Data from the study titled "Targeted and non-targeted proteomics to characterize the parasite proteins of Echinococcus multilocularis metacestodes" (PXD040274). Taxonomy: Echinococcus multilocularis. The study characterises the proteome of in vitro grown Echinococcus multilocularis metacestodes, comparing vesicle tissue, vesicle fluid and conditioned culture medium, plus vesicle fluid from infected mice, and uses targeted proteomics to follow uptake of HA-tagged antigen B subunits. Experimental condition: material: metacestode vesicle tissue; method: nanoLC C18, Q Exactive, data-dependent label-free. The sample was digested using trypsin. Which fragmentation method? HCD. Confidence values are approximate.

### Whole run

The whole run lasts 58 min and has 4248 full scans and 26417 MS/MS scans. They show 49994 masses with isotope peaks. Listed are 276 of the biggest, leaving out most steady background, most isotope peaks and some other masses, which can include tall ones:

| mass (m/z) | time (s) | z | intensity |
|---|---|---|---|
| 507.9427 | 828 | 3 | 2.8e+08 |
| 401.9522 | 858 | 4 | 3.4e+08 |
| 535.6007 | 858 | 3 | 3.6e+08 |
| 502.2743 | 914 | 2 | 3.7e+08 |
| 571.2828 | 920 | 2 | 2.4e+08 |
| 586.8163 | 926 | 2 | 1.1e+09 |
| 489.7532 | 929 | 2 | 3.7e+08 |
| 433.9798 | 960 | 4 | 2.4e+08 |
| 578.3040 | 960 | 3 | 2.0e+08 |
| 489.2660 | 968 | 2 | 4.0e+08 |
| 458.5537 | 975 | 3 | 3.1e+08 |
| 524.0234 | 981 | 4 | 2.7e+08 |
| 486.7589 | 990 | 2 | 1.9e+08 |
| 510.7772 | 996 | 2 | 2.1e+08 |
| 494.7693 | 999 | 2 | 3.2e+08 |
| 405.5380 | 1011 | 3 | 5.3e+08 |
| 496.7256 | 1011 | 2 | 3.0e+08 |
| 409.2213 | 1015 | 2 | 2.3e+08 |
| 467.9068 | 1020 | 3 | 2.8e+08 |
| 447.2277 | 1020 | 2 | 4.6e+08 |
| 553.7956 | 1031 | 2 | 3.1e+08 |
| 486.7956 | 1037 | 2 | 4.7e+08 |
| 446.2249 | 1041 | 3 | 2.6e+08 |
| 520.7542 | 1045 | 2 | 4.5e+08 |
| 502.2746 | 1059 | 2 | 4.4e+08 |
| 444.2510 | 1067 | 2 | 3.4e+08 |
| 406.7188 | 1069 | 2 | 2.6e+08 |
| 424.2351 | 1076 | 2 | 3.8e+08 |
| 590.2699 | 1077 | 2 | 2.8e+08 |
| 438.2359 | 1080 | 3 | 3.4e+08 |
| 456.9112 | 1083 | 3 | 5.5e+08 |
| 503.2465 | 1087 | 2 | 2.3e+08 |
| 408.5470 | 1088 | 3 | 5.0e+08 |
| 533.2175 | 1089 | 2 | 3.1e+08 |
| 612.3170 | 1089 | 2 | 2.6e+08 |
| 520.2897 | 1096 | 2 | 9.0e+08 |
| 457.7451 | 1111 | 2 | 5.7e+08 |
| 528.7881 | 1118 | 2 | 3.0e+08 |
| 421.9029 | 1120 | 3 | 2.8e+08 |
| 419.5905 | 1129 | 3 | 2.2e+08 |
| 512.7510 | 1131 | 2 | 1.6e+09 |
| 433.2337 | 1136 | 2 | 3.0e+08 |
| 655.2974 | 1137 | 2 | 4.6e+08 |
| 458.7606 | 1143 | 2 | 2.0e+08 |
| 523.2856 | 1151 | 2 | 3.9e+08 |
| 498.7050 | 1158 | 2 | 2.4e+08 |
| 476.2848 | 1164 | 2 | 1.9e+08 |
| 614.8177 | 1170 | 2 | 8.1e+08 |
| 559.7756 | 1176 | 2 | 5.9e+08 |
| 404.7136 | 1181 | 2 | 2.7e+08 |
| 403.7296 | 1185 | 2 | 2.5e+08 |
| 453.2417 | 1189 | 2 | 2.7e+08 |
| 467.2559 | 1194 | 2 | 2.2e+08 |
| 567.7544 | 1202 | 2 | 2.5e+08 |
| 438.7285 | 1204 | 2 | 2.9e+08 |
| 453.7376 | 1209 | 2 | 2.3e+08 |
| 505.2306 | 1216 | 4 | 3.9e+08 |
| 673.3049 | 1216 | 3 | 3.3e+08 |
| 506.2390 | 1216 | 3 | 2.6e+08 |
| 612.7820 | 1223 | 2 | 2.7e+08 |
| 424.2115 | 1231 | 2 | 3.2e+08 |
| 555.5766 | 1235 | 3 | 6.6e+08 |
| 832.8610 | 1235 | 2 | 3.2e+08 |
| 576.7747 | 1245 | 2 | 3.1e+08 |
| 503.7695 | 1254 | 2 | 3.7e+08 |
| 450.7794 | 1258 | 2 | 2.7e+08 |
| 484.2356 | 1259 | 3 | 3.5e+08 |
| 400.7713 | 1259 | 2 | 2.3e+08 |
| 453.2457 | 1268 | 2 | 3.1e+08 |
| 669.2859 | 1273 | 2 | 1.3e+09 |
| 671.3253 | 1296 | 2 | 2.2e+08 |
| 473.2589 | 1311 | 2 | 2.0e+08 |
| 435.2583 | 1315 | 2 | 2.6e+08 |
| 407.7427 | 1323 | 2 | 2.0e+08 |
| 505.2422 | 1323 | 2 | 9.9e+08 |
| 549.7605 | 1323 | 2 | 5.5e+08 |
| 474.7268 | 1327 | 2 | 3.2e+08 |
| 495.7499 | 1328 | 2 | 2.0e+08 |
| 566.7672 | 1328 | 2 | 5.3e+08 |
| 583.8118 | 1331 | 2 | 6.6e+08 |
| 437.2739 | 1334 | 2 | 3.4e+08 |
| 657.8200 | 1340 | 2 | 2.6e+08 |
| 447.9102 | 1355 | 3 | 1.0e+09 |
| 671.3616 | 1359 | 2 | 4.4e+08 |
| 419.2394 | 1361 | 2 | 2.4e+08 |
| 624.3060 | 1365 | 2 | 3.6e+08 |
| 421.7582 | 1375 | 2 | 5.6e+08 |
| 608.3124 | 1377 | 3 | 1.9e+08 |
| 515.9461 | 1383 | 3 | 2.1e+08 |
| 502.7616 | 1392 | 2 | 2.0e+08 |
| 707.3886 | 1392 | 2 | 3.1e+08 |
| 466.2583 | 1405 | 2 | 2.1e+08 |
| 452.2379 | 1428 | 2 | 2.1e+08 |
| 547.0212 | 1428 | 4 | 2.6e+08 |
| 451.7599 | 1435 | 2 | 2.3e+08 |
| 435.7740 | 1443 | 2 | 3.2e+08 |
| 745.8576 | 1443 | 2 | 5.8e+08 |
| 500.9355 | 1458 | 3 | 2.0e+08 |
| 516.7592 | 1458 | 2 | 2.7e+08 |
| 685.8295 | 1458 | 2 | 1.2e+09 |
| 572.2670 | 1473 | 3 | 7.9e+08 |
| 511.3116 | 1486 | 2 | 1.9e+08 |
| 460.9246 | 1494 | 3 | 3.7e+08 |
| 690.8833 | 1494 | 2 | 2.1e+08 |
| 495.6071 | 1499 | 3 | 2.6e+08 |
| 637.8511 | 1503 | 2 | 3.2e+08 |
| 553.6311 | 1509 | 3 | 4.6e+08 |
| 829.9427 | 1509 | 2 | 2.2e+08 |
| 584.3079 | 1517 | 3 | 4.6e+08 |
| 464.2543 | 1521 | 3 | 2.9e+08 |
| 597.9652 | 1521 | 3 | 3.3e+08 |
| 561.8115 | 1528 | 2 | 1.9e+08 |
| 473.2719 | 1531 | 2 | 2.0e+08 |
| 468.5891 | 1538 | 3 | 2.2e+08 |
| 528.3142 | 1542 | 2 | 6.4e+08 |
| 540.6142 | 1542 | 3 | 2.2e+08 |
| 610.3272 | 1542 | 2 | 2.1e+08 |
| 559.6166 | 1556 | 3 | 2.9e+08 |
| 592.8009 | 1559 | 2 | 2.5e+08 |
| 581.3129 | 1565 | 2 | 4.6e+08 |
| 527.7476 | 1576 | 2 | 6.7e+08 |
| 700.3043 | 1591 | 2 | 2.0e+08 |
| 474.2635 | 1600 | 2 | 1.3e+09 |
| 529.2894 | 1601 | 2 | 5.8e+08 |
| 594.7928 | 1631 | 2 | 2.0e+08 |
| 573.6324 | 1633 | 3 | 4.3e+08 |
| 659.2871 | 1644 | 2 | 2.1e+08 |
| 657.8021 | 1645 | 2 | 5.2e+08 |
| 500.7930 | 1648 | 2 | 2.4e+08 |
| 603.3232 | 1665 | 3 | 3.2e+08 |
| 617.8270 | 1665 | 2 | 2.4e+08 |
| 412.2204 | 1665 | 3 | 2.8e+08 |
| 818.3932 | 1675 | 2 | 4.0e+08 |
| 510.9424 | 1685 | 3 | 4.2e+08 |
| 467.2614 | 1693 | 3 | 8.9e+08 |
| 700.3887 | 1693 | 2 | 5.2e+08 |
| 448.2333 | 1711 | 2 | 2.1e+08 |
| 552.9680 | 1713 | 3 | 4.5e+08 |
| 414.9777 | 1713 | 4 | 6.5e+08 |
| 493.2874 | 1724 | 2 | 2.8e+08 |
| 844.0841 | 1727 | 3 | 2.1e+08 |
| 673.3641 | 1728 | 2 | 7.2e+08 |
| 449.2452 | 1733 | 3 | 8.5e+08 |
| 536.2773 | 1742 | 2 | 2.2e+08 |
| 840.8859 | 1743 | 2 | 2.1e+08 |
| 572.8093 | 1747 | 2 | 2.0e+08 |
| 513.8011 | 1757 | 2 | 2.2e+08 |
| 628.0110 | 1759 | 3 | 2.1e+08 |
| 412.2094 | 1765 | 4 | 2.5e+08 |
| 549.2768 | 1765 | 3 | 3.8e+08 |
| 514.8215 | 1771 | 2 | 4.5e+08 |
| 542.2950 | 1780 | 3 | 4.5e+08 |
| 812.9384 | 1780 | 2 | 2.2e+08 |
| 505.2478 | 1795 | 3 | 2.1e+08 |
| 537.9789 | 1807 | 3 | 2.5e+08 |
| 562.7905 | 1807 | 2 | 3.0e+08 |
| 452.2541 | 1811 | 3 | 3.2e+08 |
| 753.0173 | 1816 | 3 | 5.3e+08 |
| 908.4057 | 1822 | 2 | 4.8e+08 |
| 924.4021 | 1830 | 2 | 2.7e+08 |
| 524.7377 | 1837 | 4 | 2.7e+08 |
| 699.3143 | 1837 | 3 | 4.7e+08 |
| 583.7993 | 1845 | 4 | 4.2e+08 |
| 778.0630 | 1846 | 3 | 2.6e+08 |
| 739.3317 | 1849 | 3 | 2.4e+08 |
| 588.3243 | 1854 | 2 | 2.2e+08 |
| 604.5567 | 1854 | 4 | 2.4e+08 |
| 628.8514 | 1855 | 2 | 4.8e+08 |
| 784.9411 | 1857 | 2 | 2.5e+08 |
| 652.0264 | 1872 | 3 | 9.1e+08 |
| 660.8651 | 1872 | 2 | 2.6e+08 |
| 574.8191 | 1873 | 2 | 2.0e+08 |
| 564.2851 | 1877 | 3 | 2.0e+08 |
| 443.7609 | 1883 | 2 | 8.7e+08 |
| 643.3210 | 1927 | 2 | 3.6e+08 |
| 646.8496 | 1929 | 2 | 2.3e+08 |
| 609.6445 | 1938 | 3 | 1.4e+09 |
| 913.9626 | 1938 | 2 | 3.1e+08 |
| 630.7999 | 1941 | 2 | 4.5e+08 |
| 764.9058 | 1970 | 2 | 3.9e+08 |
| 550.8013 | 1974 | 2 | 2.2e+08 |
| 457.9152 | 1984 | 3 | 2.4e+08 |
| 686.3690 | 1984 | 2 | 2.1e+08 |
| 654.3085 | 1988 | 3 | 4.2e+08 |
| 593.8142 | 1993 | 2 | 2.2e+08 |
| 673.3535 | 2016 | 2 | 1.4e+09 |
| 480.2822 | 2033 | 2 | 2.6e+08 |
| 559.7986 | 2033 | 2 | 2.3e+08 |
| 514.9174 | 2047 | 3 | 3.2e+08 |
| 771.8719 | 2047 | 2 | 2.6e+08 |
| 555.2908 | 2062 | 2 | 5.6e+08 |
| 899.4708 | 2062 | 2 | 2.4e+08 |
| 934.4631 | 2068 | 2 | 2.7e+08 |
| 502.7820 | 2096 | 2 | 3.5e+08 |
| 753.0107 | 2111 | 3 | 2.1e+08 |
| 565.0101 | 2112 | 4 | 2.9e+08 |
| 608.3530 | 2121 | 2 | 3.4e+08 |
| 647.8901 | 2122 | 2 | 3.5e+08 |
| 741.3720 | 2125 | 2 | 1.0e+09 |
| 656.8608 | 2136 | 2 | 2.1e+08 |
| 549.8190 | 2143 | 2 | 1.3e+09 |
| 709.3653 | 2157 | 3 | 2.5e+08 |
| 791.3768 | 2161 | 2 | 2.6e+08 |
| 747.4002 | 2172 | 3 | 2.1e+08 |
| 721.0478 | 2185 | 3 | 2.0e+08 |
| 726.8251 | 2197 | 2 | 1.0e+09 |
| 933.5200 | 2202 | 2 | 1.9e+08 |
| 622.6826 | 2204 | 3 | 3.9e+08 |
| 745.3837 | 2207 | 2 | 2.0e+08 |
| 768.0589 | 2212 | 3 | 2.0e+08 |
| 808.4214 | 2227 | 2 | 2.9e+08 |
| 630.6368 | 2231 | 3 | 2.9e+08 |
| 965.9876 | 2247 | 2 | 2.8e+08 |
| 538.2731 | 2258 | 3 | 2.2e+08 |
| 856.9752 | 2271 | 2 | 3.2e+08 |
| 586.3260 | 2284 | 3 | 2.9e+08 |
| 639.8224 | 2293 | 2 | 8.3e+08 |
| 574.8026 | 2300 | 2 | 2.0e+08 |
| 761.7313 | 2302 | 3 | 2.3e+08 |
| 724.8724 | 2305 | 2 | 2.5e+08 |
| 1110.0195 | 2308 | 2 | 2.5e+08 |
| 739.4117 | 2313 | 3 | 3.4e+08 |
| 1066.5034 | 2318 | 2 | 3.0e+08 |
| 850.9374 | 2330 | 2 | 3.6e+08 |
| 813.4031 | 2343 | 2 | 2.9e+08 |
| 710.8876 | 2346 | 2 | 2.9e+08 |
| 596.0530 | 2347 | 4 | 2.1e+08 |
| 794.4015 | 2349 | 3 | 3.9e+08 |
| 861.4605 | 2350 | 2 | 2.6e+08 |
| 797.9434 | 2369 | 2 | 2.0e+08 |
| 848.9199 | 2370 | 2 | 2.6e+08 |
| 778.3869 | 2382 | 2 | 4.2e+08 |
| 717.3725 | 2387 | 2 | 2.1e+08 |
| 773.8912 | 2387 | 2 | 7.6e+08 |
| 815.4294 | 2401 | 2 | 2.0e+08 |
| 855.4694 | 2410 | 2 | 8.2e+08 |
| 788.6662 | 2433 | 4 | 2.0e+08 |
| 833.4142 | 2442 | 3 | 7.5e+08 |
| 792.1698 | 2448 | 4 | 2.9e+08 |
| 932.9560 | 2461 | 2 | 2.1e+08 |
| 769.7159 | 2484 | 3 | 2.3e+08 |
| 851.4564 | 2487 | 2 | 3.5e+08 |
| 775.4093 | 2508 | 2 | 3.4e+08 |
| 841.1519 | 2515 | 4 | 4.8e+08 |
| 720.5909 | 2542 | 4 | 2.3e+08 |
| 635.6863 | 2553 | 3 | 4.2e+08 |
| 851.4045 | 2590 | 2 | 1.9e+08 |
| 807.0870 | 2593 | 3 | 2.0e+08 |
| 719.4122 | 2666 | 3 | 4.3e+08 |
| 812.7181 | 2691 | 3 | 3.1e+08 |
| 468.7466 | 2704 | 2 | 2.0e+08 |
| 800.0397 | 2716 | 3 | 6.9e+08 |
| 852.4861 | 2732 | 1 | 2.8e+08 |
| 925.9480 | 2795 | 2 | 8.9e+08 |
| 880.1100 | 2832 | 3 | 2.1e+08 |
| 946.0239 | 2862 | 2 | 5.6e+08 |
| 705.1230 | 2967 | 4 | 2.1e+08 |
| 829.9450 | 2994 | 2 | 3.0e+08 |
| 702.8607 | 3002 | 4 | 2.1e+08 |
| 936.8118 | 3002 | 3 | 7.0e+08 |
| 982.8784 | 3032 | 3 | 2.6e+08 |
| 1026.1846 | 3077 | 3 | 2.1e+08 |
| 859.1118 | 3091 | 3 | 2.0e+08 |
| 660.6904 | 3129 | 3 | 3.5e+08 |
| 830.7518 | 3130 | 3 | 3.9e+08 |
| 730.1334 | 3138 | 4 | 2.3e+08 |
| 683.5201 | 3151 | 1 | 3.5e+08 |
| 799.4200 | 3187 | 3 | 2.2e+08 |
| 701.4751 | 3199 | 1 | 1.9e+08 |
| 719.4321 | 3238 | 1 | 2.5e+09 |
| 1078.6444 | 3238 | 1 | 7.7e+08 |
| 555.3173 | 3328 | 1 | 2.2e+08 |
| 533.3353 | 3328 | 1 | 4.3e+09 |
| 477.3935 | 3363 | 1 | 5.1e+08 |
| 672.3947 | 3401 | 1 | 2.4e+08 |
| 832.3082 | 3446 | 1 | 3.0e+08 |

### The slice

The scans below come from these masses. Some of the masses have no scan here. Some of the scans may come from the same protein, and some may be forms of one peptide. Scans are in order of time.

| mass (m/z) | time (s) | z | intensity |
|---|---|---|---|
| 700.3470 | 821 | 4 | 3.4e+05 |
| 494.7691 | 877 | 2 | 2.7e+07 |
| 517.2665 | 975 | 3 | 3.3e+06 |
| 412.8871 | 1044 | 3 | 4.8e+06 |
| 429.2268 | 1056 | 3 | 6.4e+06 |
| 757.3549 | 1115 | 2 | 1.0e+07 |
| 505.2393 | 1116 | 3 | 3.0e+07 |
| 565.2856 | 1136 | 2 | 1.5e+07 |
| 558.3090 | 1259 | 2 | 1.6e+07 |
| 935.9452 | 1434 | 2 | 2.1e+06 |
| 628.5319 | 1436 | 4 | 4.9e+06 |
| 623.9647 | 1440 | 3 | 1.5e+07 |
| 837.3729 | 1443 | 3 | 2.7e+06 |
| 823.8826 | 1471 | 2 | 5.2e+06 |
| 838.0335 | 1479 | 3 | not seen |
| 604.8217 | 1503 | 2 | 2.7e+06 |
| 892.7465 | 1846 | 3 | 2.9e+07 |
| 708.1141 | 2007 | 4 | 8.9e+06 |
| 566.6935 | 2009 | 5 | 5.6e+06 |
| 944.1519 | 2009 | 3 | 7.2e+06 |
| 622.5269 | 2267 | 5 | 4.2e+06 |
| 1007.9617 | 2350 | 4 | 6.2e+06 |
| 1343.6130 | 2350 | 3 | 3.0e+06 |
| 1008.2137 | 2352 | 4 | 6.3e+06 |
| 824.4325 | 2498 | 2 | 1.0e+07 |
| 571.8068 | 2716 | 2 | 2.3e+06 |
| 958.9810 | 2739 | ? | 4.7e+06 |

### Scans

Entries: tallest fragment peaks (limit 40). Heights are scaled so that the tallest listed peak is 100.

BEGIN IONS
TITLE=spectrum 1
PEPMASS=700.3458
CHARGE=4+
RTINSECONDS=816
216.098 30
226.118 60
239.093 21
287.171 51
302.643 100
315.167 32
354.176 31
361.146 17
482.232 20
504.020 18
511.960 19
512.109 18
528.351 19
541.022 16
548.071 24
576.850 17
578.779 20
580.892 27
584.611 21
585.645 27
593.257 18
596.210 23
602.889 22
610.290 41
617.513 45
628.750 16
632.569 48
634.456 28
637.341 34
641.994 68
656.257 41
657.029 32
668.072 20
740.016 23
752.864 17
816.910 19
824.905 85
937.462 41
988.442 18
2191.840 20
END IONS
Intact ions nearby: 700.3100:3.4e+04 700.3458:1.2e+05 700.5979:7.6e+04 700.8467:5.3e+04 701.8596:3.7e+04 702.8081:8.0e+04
Leading candidate: TGGVPQQQQPQPQQQQQHHPHQQK picked at isotope +1 (tentative, 55%)
Source protein: cyclin-dependent kinase (A0A068Y137), if the peptide is right
Ion assignments:
824.905: y13 2+
287.171: a4
937.462: y15 2+
637.341: y5
315.167: b4
216.098: b3

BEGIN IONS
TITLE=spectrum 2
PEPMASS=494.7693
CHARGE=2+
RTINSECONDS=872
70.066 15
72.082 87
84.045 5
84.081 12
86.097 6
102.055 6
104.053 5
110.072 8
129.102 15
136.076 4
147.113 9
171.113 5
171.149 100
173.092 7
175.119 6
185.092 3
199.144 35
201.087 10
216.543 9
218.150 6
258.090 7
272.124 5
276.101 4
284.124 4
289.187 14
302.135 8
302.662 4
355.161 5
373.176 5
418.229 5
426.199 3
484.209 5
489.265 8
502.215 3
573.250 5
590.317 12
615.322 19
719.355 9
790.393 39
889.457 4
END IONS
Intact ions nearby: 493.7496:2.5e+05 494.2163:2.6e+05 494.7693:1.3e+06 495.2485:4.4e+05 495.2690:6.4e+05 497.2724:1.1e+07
Leading candidate: VVAETAEAAK (firm, 99%)
Source protein: Fragile X mental retardation syndrome (EmuJ_000524600, A0A068Y0H2)
Ion assignments:
171.149: a2
72.082: Imm-V
790.393: y8
199.144: b2
129.102: y1-H2O
289.187: y3
590.317: y6
84.081: Imm-K-NH3
201.087: internal AE
147.113: y1
719.355: y7
489.265: y5
302.135: internal AET
173.092: internal TA
218.150: y2
102.055: Imm-E
418.229: y4
84.045: Imm-E-H2O
171.113: internal VA
272.124: internal AEA
284.124: internal AET-H2O
889.457: y9

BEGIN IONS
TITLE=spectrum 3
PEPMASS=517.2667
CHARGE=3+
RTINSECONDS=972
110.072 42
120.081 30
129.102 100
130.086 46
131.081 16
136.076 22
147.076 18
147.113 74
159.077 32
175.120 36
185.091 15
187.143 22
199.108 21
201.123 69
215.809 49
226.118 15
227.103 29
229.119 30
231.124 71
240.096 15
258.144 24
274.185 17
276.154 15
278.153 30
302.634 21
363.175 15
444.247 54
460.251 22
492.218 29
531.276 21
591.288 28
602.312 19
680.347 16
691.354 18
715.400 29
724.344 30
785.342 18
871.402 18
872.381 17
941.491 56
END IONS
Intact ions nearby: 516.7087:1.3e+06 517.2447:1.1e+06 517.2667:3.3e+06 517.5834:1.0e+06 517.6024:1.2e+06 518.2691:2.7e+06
Leading candidate: VEDKHPELASPAEK (firm, 99%)
Source protein: Fragile X mental retardation syndrome (EmuJ_000524600, A0A068Y0H2)
Ion assignments:
129.102: y1-H2O
147.113: y1
201.123: a2
941.491: y9
444.247: y4
130.086: y1-NH3
110.072: Imm-H
159.077: internal AS
229.119: b2
227.103: internal PE
715.400: y7
591.288: b5-H2O
258.144: y2-H2O
531.276: y5
199.108: internal PE-CO
602.312: y6
131.081: internal AS-CO
185.091: internal SP
276.154: y2

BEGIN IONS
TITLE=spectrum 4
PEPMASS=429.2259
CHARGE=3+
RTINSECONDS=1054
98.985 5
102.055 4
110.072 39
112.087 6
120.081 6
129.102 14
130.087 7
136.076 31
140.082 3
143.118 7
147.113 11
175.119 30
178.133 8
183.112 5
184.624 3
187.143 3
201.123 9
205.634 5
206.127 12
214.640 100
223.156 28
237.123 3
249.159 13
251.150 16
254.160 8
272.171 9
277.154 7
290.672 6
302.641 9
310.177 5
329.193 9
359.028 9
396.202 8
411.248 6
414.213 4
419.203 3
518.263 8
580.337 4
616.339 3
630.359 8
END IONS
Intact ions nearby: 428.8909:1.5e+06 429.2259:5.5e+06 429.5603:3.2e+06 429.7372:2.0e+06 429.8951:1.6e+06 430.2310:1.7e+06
Leading candidate: HIYLESDPRR (good, 90%)
Source protein: Fragile X mental retardation syndrome (EmuJ_000524600, A0A068Y0H2)
Ion assignments:
214.640: y3 2+
110.072: Imm-H
136.076: Imm-Y
175.119: y1
223.156: a2
251.150: b2
249.159: internal IY-CO
206.127: y3-NH3 2+
518.263: y8 2+
396.202: b3-H2O
254.160: internal PR
277.154: internal IY
112.087: Imm-R-NH3
411.248: y3-NH3
102.055: Imm-E
414.213: b3

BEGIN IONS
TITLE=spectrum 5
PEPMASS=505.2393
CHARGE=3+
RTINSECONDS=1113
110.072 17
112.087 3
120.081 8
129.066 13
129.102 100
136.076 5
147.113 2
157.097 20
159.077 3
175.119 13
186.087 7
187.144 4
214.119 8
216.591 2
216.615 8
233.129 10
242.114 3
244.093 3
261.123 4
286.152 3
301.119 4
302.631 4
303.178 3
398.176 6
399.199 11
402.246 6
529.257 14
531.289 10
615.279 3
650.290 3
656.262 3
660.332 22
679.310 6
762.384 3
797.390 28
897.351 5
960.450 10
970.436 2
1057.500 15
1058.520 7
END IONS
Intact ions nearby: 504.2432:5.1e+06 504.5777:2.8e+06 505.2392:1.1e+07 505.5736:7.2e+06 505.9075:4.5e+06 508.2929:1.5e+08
Leading candidate: GVGAGDPYHEEVQR (firm, 99%)
Source protein: Fragile X mental retardation syndrome (EmuJ_000524600, A0A068Y0H2)
Ion assignments:
129.102: a2
797.390: y6
660.332: y5
157.097: b2
110.072: Imm-H
1057.500: y8
529.257: y8 2+
129.066: internal GA
175.119: y1
399.199: y6 2+
531.289: y4
233.129: internal PY-CO
960.450: y7
214.119: b3
186.087: internal GAG
679.310: y12 2+
402.246: y3
136.076: Imm-Y
261.123: internal PY
303.178: y2
615.279: y10 2+
244.093: internal AGD
286.152: y2-NH3
112.087: Imm-R-NH3

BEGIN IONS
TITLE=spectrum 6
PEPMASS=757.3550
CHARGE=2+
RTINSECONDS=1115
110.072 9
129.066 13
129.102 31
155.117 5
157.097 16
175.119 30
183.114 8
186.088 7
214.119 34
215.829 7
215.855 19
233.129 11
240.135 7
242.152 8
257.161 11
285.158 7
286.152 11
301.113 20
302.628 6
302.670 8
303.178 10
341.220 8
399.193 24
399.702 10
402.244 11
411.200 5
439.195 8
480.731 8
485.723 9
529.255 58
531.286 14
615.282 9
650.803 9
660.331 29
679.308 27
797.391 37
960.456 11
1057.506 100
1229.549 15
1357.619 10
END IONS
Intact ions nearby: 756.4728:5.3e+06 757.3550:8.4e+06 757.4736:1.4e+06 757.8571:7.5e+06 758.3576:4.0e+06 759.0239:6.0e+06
The same neutral mass as scan 5, in a different charge state and at about the same time. Recurring here: that scan's y4, y5, y6, y7, y8, y8 2+, y10 2+ and y12 2+.
Leading candidate: GVGAGDPYHEEVQR (firm, 99%)
Source protein: Fragile X mental retardation syndrome (EmuJ_000524600, A0A068Y0H2)
Ion assignments:
1057.506: y8
529.255: y8 2+
797.391: y6
214.119: b3
129.102: a2
175.119: y1
660.331: y5
679.308: y12 2+
301.113: internal GAGD
157.097: b2
1229.549: y10
531.286: y4
129.066: internal GA
960.456: y7
257.161: a4
402.244: y3
286.152: y2-NH3
1357.619: y12
303.178: y2
110.072: Imm-H
615.282: y10 2+
650.803: y11 2+
439.195: b6-H2O
480.731: y7 2+
186.088: internal GAG
285.158: b4

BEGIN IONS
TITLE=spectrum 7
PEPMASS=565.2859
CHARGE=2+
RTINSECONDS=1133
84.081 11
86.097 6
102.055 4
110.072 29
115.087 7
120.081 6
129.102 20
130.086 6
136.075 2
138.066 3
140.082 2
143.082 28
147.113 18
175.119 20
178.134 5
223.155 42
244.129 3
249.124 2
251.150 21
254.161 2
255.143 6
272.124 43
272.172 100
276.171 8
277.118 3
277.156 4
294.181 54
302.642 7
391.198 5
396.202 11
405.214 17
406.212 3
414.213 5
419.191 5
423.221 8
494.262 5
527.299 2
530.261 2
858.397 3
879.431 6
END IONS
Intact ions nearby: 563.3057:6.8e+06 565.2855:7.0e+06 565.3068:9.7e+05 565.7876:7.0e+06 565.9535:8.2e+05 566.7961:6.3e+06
Compared with scan 4, the neutral mass is about 156.10 Da lighter. Recurring here: that scan's b2, b3 and y1.
Leading candidate: HIYLESDPR (firm, 99%)
Source protein: Fragile X mental retardation syndrome (EmuJ_000524600, A0A068Y0H2)
Ion assignments:
272.172: y2
223.155: a2
110.072: Imm-H
251.150: b2
175.119: y1
396.202: b3-H2O
255.143: y2-NH3
86.097: Imm-L/I
414.213: b3
102.055: Imm-E
277.156: internal IY
858.397: b7
254.161: y2-H2O
527.299: b4
136.075: Imm-Y

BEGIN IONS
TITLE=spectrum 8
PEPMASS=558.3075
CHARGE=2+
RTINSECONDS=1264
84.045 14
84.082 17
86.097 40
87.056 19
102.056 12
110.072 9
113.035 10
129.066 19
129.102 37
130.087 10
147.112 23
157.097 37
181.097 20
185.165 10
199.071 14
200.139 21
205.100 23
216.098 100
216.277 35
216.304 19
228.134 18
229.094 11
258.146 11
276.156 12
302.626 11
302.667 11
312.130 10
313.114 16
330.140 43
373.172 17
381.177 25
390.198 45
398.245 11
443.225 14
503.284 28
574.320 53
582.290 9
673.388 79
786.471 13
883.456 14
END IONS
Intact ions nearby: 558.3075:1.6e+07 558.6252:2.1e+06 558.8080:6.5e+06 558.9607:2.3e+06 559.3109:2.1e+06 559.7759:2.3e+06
Leading candidate: TNNIVAINEK (firm, 99%)
Source protein: Fragile X mental retardation syndrome (EmuJ_000524600, A0A068Y0H2)
Ion assignments:
216.098: b2
673.388: y6
574.320: y5
390.198: y3
330.140: b3
86.097: Imm-L/I
129.102: y1-H2O
503.284: y4
147.112: y1
200.139: internal NI-CO
87.056: Imm-N
228.134: internal NI
84.082: Imm-K-NH3
373.172: y3-NH3
313.114: b3-NH3
84.045: Imm-E-H2O
199.071: b2-NH3
443.225: b4
786.471: y7
102.056: Imm-E
276.156: y2
258.146: y2-H2O
229.094: internal NN
312.130: b3-H2O
130.087: y1-NH3

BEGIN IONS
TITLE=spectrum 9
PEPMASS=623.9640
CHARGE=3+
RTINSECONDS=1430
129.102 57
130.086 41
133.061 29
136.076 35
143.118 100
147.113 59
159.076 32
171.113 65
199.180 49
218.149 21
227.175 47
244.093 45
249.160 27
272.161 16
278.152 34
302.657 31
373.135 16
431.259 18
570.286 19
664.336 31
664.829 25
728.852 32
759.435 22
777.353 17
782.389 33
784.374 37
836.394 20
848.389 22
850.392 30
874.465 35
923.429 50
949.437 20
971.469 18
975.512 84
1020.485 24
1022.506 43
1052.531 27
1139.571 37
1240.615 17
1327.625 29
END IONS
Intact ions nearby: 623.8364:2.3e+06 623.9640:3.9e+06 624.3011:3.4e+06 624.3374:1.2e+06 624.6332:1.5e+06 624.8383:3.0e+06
Leading candidate: VADQESTSGGRPPYFMK (firm, 99%)
Source protein: Fragile X mental retardation syndrome (EmuJ_000524600, A0A068Y0H2)
Ion assignments:
143.118: a2
171.113: b2
147.113: y1
129.102: y1-H2O
244.093: internal DQ
130.086: y1-NH3
784.374: y14-NH3 2+
1139.571: y10
136.076: Imm-Y
278.152: y2
782.389: y6
728.852: y13 2+
664.336: y12 2+
850.392: y15 2+
1327.625: y12
1052.531: y9
570.286: y10 2+
1240.615: y11
373.135: internal DQE
Further peaks fit a co-eluting peptide: TGITDNTLNVAK, charge 2, m/z 623.83; its peaks: b2 159.076, y2 218.149, b3 272.161, y4 431.259, y7 759.435, y8 874.465, y9 975.512

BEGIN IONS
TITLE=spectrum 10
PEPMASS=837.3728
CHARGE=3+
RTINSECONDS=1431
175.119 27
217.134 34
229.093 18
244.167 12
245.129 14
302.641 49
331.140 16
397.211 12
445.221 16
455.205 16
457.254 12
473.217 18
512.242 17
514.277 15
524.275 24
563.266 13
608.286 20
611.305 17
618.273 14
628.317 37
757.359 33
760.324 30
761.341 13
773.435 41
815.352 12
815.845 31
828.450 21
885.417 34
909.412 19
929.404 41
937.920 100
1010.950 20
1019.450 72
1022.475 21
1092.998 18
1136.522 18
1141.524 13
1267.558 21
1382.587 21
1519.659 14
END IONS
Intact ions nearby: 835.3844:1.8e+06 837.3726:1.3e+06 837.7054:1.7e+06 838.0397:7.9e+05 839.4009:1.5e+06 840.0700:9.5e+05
Leading candidate: GGGGPFYGGIQHDMNHQENGGPQR (firm, 99%)
Source protein: Fragile X mental retardation syndrome (EmuJ_000524600, A0A068Y0H2)
Ion assignments:
937.920: y17 2+
1019.450: y18 2+
929.404: y17-NH3 2+
628.317: y6
885.417: y8
217.134: internal PF-CO
757.359: y7
815.845: y14-NH3 2+
760.324: y13 2+
175.119: y1
1382.587: y12
1022.475: y9
1267.558: y11
1010.950: y18-NH3 2+
909.412: y16 2+
473.217: b6
1092.998: y19 2+
229.093: b4
1136.522: y10
455.205: b6-H2O
445.221: a6
514.277: y5
1519.659: y13
618.273: b7-H2O
245.129: internal PF
1141.524: y20 2+
457.254: y4
815.352: y14-H2O 2+

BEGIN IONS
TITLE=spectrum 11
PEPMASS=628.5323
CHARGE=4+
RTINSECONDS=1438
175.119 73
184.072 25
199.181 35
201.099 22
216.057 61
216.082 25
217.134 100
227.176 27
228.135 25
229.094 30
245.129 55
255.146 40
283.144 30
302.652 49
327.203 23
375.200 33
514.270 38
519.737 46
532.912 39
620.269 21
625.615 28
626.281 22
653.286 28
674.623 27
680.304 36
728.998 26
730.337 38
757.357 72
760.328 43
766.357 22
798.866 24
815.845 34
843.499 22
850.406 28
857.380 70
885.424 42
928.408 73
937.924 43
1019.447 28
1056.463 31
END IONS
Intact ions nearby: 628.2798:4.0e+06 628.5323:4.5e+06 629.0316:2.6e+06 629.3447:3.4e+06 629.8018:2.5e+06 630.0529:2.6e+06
Leading candidate: GGGGPFYGGIQHDMNHQENGGPQR picked at isotope +1 (good, 90%)
Source protein: Fragile X mental retardation syndrome (EmuJ_000524600, A0A068Y0H2)
Ion assignments:
175.119: y1
757.357: y7
760.328: y13 2+
937.924: y17 2+
885.424: y8
514.270: y5
815.845: y14-NH3 2+
229.094: b4
1019.447: y18 2+
625.615: y17 3+
728.998: y19 3+
228.135: internal GGI
201.099: a4

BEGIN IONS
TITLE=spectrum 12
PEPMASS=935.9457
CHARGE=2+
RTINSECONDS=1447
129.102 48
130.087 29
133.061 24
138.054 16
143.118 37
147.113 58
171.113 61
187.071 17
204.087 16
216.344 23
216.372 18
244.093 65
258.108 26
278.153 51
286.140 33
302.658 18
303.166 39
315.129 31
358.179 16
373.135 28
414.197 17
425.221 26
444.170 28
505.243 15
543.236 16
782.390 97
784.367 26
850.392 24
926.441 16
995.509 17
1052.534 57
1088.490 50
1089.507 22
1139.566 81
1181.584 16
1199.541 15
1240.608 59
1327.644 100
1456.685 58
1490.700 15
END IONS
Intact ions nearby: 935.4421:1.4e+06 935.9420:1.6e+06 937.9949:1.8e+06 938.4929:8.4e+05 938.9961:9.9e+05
Leading candidate: VADQESTSGGRPPYFMK picked at isotope +1 (firm, 99%)
Source protein: Fragile X mental retardation syndrome (EmuJ_000524600, A0A068Y0H2)
Ion assignments:
1327.644: y12
782.390: y6
1139.566: y10
244.093: internal DQ
171.113: b2
1240.608: y11
147.113: y1
1456.685: y13
1052.534: y9
278.153: y2
1088.490: b11
129.102: y1-H2O
143.118: a2
286.140: b3
315.129: internal ADQ
130.087: y1-NH3
444.170: internal ADQE
373.135: internal DQE
784.367: y14-NH3 2+
425.221: y3
258.108: internal QE
850.392: y15 2+
995.509: y8
187.071: internal AD
414.197: b4
543.236: b5
926.441: precursor-H2O 2+
505.243: internal PPYF

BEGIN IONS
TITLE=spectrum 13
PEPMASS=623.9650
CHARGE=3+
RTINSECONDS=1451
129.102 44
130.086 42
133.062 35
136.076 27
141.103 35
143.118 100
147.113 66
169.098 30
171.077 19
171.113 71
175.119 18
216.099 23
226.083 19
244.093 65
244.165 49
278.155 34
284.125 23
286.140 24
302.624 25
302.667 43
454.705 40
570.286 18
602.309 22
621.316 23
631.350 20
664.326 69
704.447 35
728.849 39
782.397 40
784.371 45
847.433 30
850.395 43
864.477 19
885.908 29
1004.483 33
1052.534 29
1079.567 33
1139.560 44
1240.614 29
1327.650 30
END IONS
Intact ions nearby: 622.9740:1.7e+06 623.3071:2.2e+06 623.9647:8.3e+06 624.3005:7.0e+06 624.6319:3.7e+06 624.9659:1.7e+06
The same precursor as scan 9 and at about the same time. Shared peaks include scan 9's y9, y10, y10 2+, y11, y12, y12 2+, y13 2+ and y15 2+.
Leading candidate: VADQESTSGGRPPYFMK (firm, 99%)
Source protein: Fragile X mental retardation syndrome (EmuJ_000524600, A0A068Y0H2)
Ion assignments:
143.118: a2
171.113: b2
664.326: y12 2+
147.113: y1
244.093: internal DQ
784.371: y14-NH3 2+
1139.560: y10
129.102: y1-H2O
850.395: y15 2+
130.086: y1-NH3
782.397: y6
728.849: y13 2+
278.155: y2
1327.650: y12
885.908: y16 2+
1052.534: y9
1240.614: y11
136.076: Imm-Y
286.140: b3
216.099: internal DQ-CO
570.286: y10 2+

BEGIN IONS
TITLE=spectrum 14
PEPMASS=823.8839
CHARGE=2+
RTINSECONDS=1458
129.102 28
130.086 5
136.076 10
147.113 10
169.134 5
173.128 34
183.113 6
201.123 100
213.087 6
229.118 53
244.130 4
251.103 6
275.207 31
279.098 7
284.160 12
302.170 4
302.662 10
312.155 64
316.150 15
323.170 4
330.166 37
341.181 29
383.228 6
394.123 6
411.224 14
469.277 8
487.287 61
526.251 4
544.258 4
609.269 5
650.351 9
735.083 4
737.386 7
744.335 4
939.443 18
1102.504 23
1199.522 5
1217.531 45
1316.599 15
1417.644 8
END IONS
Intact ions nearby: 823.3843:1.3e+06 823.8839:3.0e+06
Leading candidate: unassigned

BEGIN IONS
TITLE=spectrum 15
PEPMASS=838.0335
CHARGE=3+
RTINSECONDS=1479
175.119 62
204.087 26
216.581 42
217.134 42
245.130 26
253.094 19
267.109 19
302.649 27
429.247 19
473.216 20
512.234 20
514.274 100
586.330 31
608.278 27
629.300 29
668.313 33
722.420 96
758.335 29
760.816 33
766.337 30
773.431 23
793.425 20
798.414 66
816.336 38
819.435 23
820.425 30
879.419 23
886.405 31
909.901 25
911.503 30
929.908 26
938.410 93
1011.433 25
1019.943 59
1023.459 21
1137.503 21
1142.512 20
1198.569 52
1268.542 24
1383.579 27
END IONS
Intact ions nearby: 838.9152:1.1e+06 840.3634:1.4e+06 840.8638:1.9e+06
Leading candidate: GGGGPFYGGIQHDMNHQEN[+0.9840]GGPQR picked at isotope +1 (tentative, 50%)
Source protein: Fragile X mental retardation syndrome (EmuJ_000524600, A0A068Y0H2), if the peptide is right
Ion assignments:
514.274: y5
938.410: y17 2+
175.119: y1
1019.943: y18 2+
217.134: internal PF-CO
816.336: y14-NH3 2+
760.816: y13 2+
886.405: y8
629.300: y6
1383.579: y12
245.130: internal PF
909.901: y16 2+
1011.433: y18-NH3 2+
1268.542: y11
1023.459: y9
1137.503: y10
473.216: b6
512.234: y9 2+
253.094: internal HD

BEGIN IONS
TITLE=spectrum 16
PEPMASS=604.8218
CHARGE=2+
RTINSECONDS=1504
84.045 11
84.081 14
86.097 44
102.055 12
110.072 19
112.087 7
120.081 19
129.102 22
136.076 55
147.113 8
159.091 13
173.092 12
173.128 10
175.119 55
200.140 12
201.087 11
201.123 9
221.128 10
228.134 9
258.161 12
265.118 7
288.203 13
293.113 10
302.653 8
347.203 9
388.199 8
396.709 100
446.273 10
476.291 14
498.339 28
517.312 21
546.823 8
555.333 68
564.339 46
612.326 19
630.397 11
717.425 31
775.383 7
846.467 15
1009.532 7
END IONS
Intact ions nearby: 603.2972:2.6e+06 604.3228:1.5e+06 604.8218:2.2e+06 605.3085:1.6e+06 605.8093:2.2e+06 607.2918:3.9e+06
Leading candidate: unknown
Some peaks fit a peptide that may have been co-isolated: EAYESLAVTAR, charge 2, m/z 605.31; its peaks: y1 175.119, b2 201.087, y3 347.203, y4 446.273, y5 517.312, y6 630.397, y7 717.425, y8 846.467, y9 1009.532

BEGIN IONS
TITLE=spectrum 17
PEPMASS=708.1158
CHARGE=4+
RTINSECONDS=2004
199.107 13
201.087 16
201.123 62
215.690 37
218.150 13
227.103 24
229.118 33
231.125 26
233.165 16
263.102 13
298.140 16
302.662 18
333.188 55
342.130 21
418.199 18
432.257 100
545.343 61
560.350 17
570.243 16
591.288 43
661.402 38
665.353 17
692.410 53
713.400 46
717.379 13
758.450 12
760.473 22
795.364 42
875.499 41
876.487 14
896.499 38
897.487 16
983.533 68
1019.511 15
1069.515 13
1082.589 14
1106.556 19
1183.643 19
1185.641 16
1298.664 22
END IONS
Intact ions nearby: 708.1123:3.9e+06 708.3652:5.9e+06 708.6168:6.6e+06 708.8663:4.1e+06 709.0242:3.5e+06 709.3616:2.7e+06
Leading candidate: VEDKHPELASPAEKDTVSGFFIVGTR (firm, 99%)
Source protein: Fragile X mental retardation syndrome (EmuJ_000524600, A0A068Y0H2)
Ion assignments:
432.257: y4
983.533: y9
201.123: a2
545.343: y5
333.188: y3
692.410: y6
591.288: b5-H2O
896.499: y8
229.118: b2
227.103: internal PE
1298.664: y12
1106.556: b10
1183.643: y11
418.199: b7 2+
201.087: internal AE
298.140: internal PAE
1019.511: b9
1082.589: y10
199.107: internal PE-CO
1069.515: b20 2+

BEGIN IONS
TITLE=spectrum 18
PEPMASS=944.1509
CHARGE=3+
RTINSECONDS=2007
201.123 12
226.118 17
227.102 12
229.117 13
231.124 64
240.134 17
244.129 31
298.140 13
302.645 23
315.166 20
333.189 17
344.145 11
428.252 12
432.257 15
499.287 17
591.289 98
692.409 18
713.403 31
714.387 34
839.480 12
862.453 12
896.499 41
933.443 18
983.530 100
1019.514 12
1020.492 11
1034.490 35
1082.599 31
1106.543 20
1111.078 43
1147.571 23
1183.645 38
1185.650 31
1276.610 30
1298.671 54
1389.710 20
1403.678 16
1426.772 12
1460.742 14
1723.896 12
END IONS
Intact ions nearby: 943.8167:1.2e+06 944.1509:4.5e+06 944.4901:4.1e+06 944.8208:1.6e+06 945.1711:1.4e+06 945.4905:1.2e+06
Leading candidate: VEDKHPELASPAEKDTVSGFFIVGTR picked at isotope +1 (firm, 99%)
Source protein: Fragile X mental retardation syndrome (EmuJ_000524600, A0A068Y0H2)
Ion assignments:
983.530: y9
591.289: b5-H2O
1298.671: y12
1111.078: y21 2+
896.499: y8
1183.645: y11
1082.599: y10
244.129: internal DK
1106.543: b10
692.409: y6
333.189: y3
1403.678: b13
432.257: y4
298.140: internal PAE
229.117: b2
227.102: internal PE
1723.896: y16
201.123: a2
1426.772: y13
862.453: y16 2+
1019.514: b9
839.480: y7
344.145: b3

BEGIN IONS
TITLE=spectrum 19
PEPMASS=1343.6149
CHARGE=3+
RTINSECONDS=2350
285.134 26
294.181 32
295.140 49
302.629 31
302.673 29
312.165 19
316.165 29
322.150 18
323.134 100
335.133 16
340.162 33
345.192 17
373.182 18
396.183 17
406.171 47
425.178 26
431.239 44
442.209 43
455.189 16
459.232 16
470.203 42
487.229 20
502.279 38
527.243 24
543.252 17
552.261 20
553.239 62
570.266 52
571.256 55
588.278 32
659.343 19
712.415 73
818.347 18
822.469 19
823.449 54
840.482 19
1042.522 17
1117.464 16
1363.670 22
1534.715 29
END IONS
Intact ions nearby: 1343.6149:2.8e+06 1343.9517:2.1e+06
Leading candidate: NGPAFTPSTSTASADSEVQIAQDSMGNSSFSDQPLAHFK picked at isotope +1 (good, 85%)
Source protein: Fragile X mental retardation syndrome (EmuJ_000524600, A0A068Y0H2)
Ion assignments:
323.134: b4-NH3
712.415: y6
571.256: b6-NH3
823.449: y7-NH3
570.266: b6-H2O
431.239: y3
470.203: b5-NH3
502.279: y4
340.162: b4
588.278: b6
294.181: y2
1534.715: y14
316.165: internal PAF
285.134: internal HF
1363.670: y12
487.229: b5
312.165: a4
840.482: y7
322.150: b4-H2O
1042.522: y9
459.232: a5

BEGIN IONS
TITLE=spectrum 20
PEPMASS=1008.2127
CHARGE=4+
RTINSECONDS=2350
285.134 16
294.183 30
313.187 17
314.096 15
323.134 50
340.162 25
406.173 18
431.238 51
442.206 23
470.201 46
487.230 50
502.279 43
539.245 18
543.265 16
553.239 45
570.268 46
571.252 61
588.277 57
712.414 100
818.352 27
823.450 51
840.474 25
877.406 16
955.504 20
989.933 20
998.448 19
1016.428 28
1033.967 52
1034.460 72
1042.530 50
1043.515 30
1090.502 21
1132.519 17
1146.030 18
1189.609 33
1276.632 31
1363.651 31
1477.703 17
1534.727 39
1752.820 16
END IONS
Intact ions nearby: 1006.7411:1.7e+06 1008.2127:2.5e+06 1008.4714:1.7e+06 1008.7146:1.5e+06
Leading candidate: NGPAFTPSTSTASADSEVQIAQDSMGNSSFSDQPLAHFK picked at isotope +2 (firm, 98%)
Source protein: Fragile X mental retardation syndrome (EmuJ_000524600, A0A068Y0H2)
Ion assignments:
712.414: y6
1034.460: y19 2+ isotope
571.252: b6-NH3
588.277: b6
1033.967: y19 2+
431.238: y3
823.450: y7-NH3
323.134: b4-NH3
487.230: b5
1042.530: y9
470.201: b5-NH3
570.268: b6-H2O
502.279: y4
1534.727: y14
1189.609: y10
1363.651: y12
1276.632: y11
294.183: y2
840.474: y7
340.162: b4
1090.502: y20 2+
955.504: y8
989.933: y18-NH3 2+
998.448: y18 2+
1146.030: y21-NH3 2+
1477.703: y13
1132.519: b12
313.187: internal QIA
285.134: internal HF
1752.820: y16

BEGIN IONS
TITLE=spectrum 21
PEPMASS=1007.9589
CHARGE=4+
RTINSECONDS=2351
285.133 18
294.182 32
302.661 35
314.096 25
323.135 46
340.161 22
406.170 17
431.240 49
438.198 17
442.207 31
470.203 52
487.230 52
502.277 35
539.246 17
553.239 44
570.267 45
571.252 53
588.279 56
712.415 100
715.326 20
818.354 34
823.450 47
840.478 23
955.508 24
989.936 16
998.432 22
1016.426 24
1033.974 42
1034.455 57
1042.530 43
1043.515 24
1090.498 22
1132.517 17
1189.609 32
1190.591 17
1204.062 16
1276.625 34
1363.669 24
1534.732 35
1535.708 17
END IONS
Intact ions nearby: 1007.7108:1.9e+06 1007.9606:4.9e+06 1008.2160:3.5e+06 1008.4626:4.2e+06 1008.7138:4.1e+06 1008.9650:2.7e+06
Leading candidate: NGPAFTPSTSTASADSEVQIAQDSMGNSSFSDQPLAHFK picked at isotope +1 (fair, 80%); alternatively NGPAFTPSTSTASADSEVQ[+0.9840]IAQDSMGNSSFSDQPLAHFK (speculative, 10%)
Source protein: Fragile X mental retardation syndrome (EmuJ_000524600, A0A068Y0H2)
Ion assignments for the first candidate:
712.415: y6
588.279: b6
571.252: b6-NH3
470.203: b5-NH3
487.230: b5
431.240: y3
823.450: y7-NH3
323.135: b4-NH3
570.267: b6-H2O
1042.530: y9
1033.974: y19 2+
502.277: y4
1534.732: y14
1276.625: y11
1189.609: y10
294.182: y2
1363.669: y12
955.508: y8
840.478: y7
998.432: y18 2+
340.161: b4
1090.498: y20 2+
285.133: internal HF
1132.517: b12
989.936: y18-NH3 2+
1204.062: y22 2+

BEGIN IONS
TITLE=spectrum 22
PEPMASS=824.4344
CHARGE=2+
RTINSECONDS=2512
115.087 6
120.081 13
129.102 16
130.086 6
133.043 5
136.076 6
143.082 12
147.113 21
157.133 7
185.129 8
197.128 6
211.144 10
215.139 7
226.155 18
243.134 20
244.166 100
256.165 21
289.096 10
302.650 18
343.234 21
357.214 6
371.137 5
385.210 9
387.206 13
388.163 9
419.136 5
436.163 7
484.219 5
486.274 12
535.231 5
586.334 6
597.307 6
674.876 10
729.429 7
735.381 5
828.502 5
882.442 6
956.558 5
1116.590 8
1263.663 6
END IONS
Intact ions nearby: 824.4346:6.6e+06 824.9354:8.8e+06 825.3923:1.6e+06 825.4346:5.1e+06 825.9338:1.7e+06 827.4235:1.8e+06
Leading candidate: AALEFC[+57.0215]QVC[+57.0215]LLVPK (firm, 99%)
Source protein: Fragile X mental retardation syndrome (EmuJ_000524600, A0A068Y0H2)
Ion assignments:
244.166: y2
147.113: y1
256.165: b3
343.234: y3
243.134: internal LE
226.155: y2-H2O
129.102: y1-H2O
120.081: Imm-F
387.206: internal C[+57.0215]LL
143.082: b2
486.274: internal VC[+57.0215]LL
289.096: internal C[+57.0215]Q
385.210: b4
388.163: internal C[+57.0215]QV
185.129: internal AL
1116.590: y9
157.133: internal AL-CO
729.429: y6
215.139: internal LE-CO
436.163: internal FC[+57.0215]Q
197.128: internal VP
130.086: y1-NH3
1263.663: y10
115.087: a2
357.214: a4
133.043: Imm-C(cam)
828.502: y7
956.558: y8
535.231: internal FC[+57.0215]QV

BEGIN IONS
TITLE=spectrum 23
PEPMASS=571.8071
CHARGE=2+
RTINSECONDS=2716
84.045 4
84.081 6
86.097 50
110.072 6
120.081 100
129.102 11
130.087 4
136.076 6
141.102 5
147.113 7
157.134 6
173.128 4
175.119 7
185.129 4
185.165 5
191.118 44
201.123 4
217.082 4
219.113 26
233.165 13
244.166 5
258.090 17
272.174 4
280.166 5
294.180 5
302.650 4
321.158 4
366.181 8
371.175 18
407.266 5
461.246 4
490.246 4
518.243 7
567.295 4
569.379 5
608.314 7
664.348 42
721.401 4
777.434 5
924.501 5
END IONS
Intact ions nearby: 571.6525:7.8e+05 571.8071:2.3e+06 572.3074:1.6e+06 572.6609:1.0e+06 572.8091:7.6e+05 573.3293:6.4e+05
Leading candidate: AFFIPC[+57.0215]LFK (firm, 99%)
Source protein: Mannosyltransferase (EmuJ_000455200, A0A068Y556)
Ion assignments:
120.081: Imm-F
86.097: Imm-L/I
191.118: a2
664.348: y5
219.113: b2
371.175: internal IPC[+57.0215]
258.090: internal PC[+57.0215]
129.102: y1-H2O
366.181: b3
147.113: y1
518.243: internal FIPC[+57.0215]
84.081: Imm-K-NH3
407.266: y3
777.434: y6
924.501: y7
294.180: y2
567.295: y4
130.087: y1-NH3

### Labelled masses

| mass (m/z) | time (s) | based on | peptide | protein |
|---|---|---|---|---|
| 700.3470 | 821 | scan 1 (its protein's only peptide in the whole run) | TGGVPQQQQPQPQQQQQHHPHQQK picked at isotope +1 (uncertain) | cyclin-dependent kinase (A0A068Y137), if the peptide is right (rests on one peptide) |
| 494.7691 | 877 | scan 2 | VVAETAEAAK | Fragile X mental retardation syndrome (A0A068Y0H2) |
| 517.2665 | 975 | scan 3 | VEDKHPELASPAEK | Fragile X mental retardation syndrome (A0A068Y0H2) |
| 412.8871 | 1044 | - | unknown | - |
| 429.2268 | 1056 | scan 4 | HIYLESDPRR | Fragile X mental retardation syndrome (A0A068Y0H2) |
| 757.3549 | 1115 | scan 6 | GVGAGDPYHEEVQR | Fragile X mental retardation syndrome (A0A068Y0H2) |
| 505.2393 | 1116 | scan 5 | GVGAGDPYHEEVQR | Fragile X mental retardation syndrome (A0A068Y0H2) |
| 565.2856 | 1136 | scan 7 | HIYLESDPR | Fragile X mental retardation syndrome (A0A068Y0H2) |
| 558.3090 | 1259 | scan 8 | TNNIVAINEK | Fragile X mental retardation syndrome (A0A068Y0H2) |
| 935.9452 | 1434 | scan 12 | VADQESTSGGRPPYFMK picked at isotope +1 | Fragile X mental retardation syndrome (A0A068Y0H2) |
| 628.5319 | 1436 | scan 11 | GGGGPFYGGIQHDMNHQENGGPQR picked at isotope +1 | Fragile X mental retardation syndrome (A0A068Y0H2) |
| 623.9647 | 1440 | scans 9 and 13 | VADQESTSGGRPPYFMK | Fragile X mental retardation syndrome (A0A068Y0H2) |
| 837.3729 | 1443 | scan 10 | GGGGPFYGGIQHDMNHQENGGPQR | Fragile X mental retardation syndrome (A0A068Y0H2) |
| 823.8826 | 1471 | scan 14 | unknown | - |
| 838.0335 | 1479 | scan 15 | GGGGPFYGGIQHDMNHQEN[+0.9840]GGPQR picked at isotope +1 (only a guess) | Fragile X mental retardation syndrome (A0A068Y0H2), if the peptide is right |
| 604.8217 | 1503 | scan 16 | unknown | - |
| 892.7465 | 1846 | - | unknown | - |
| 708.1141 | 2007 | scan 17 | VEDKHPELASPAEKDTVSGFFIVGTR | Fragile X mental retardation syndrome (A0A068Y0H2) |
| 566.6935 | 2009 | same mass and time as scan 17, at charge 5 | VEDKHPELASPAEKDTVSGFFIVGTR | Fragile X mental retardation syndrome (A0A068Y0H2) |
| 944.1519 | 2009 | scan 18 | VEDKHPELASPAEKDTVSGFFIVGTR picked at isotope +1 | Fragile X mental retardation syndrome (A0A068Y0H2) |
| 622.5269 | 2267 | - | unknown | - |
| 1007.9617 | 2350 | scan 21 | NGPAFTPSTSTASADSEVQIAQDSMGNSSFSDQPLAHFK picked at isotope +1 (uncertain) | Fragile X mental retardation syndrome (A0A068Y0H2) |
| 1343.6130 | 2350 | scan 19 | NGPAFTPSTSTASADSEVQIAQDSMGNSSFSDQPLAHFK picked at isotope +1 | Fragile X mental retardation syndrome (A0A068Y0H2) |
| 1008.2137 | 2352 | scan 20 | NGPAFTPSTSTASADSEVQIAQDSMGNSSFSDQPLAHFK picked at isotope +2 | Fragile X mental retardation syndrome (A0A068Y0H2) |
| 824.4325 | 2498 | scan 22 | AALEFC[+57.0215]QVC[+57.0215]LLVPK | Fragile X mental retardation syndrome (A0A068Y0H2) |
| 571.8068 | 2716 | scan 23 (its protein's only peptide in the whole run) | AFFIPC[+57.0215]LFK | Mannosyltransferase (A0A068Y556) (rests on one peptide) |
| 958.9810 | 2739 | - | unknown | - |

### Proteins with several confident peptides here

- Scans 2, 3, 4, 5, 6, 7, 8, 9, 10, 11, 12, 13, 17, 18, 19, 20, 21 and 22: 11 peptides of Fragile X mental retardation syndrome (EmuJ_000524600, A0A068Y0H2). These scans cover residues 340-388, 392-405, 416-425, 430-439, 443-485, 523-546 and 563-576 of its 739 residues. Scan 15 may belong here too.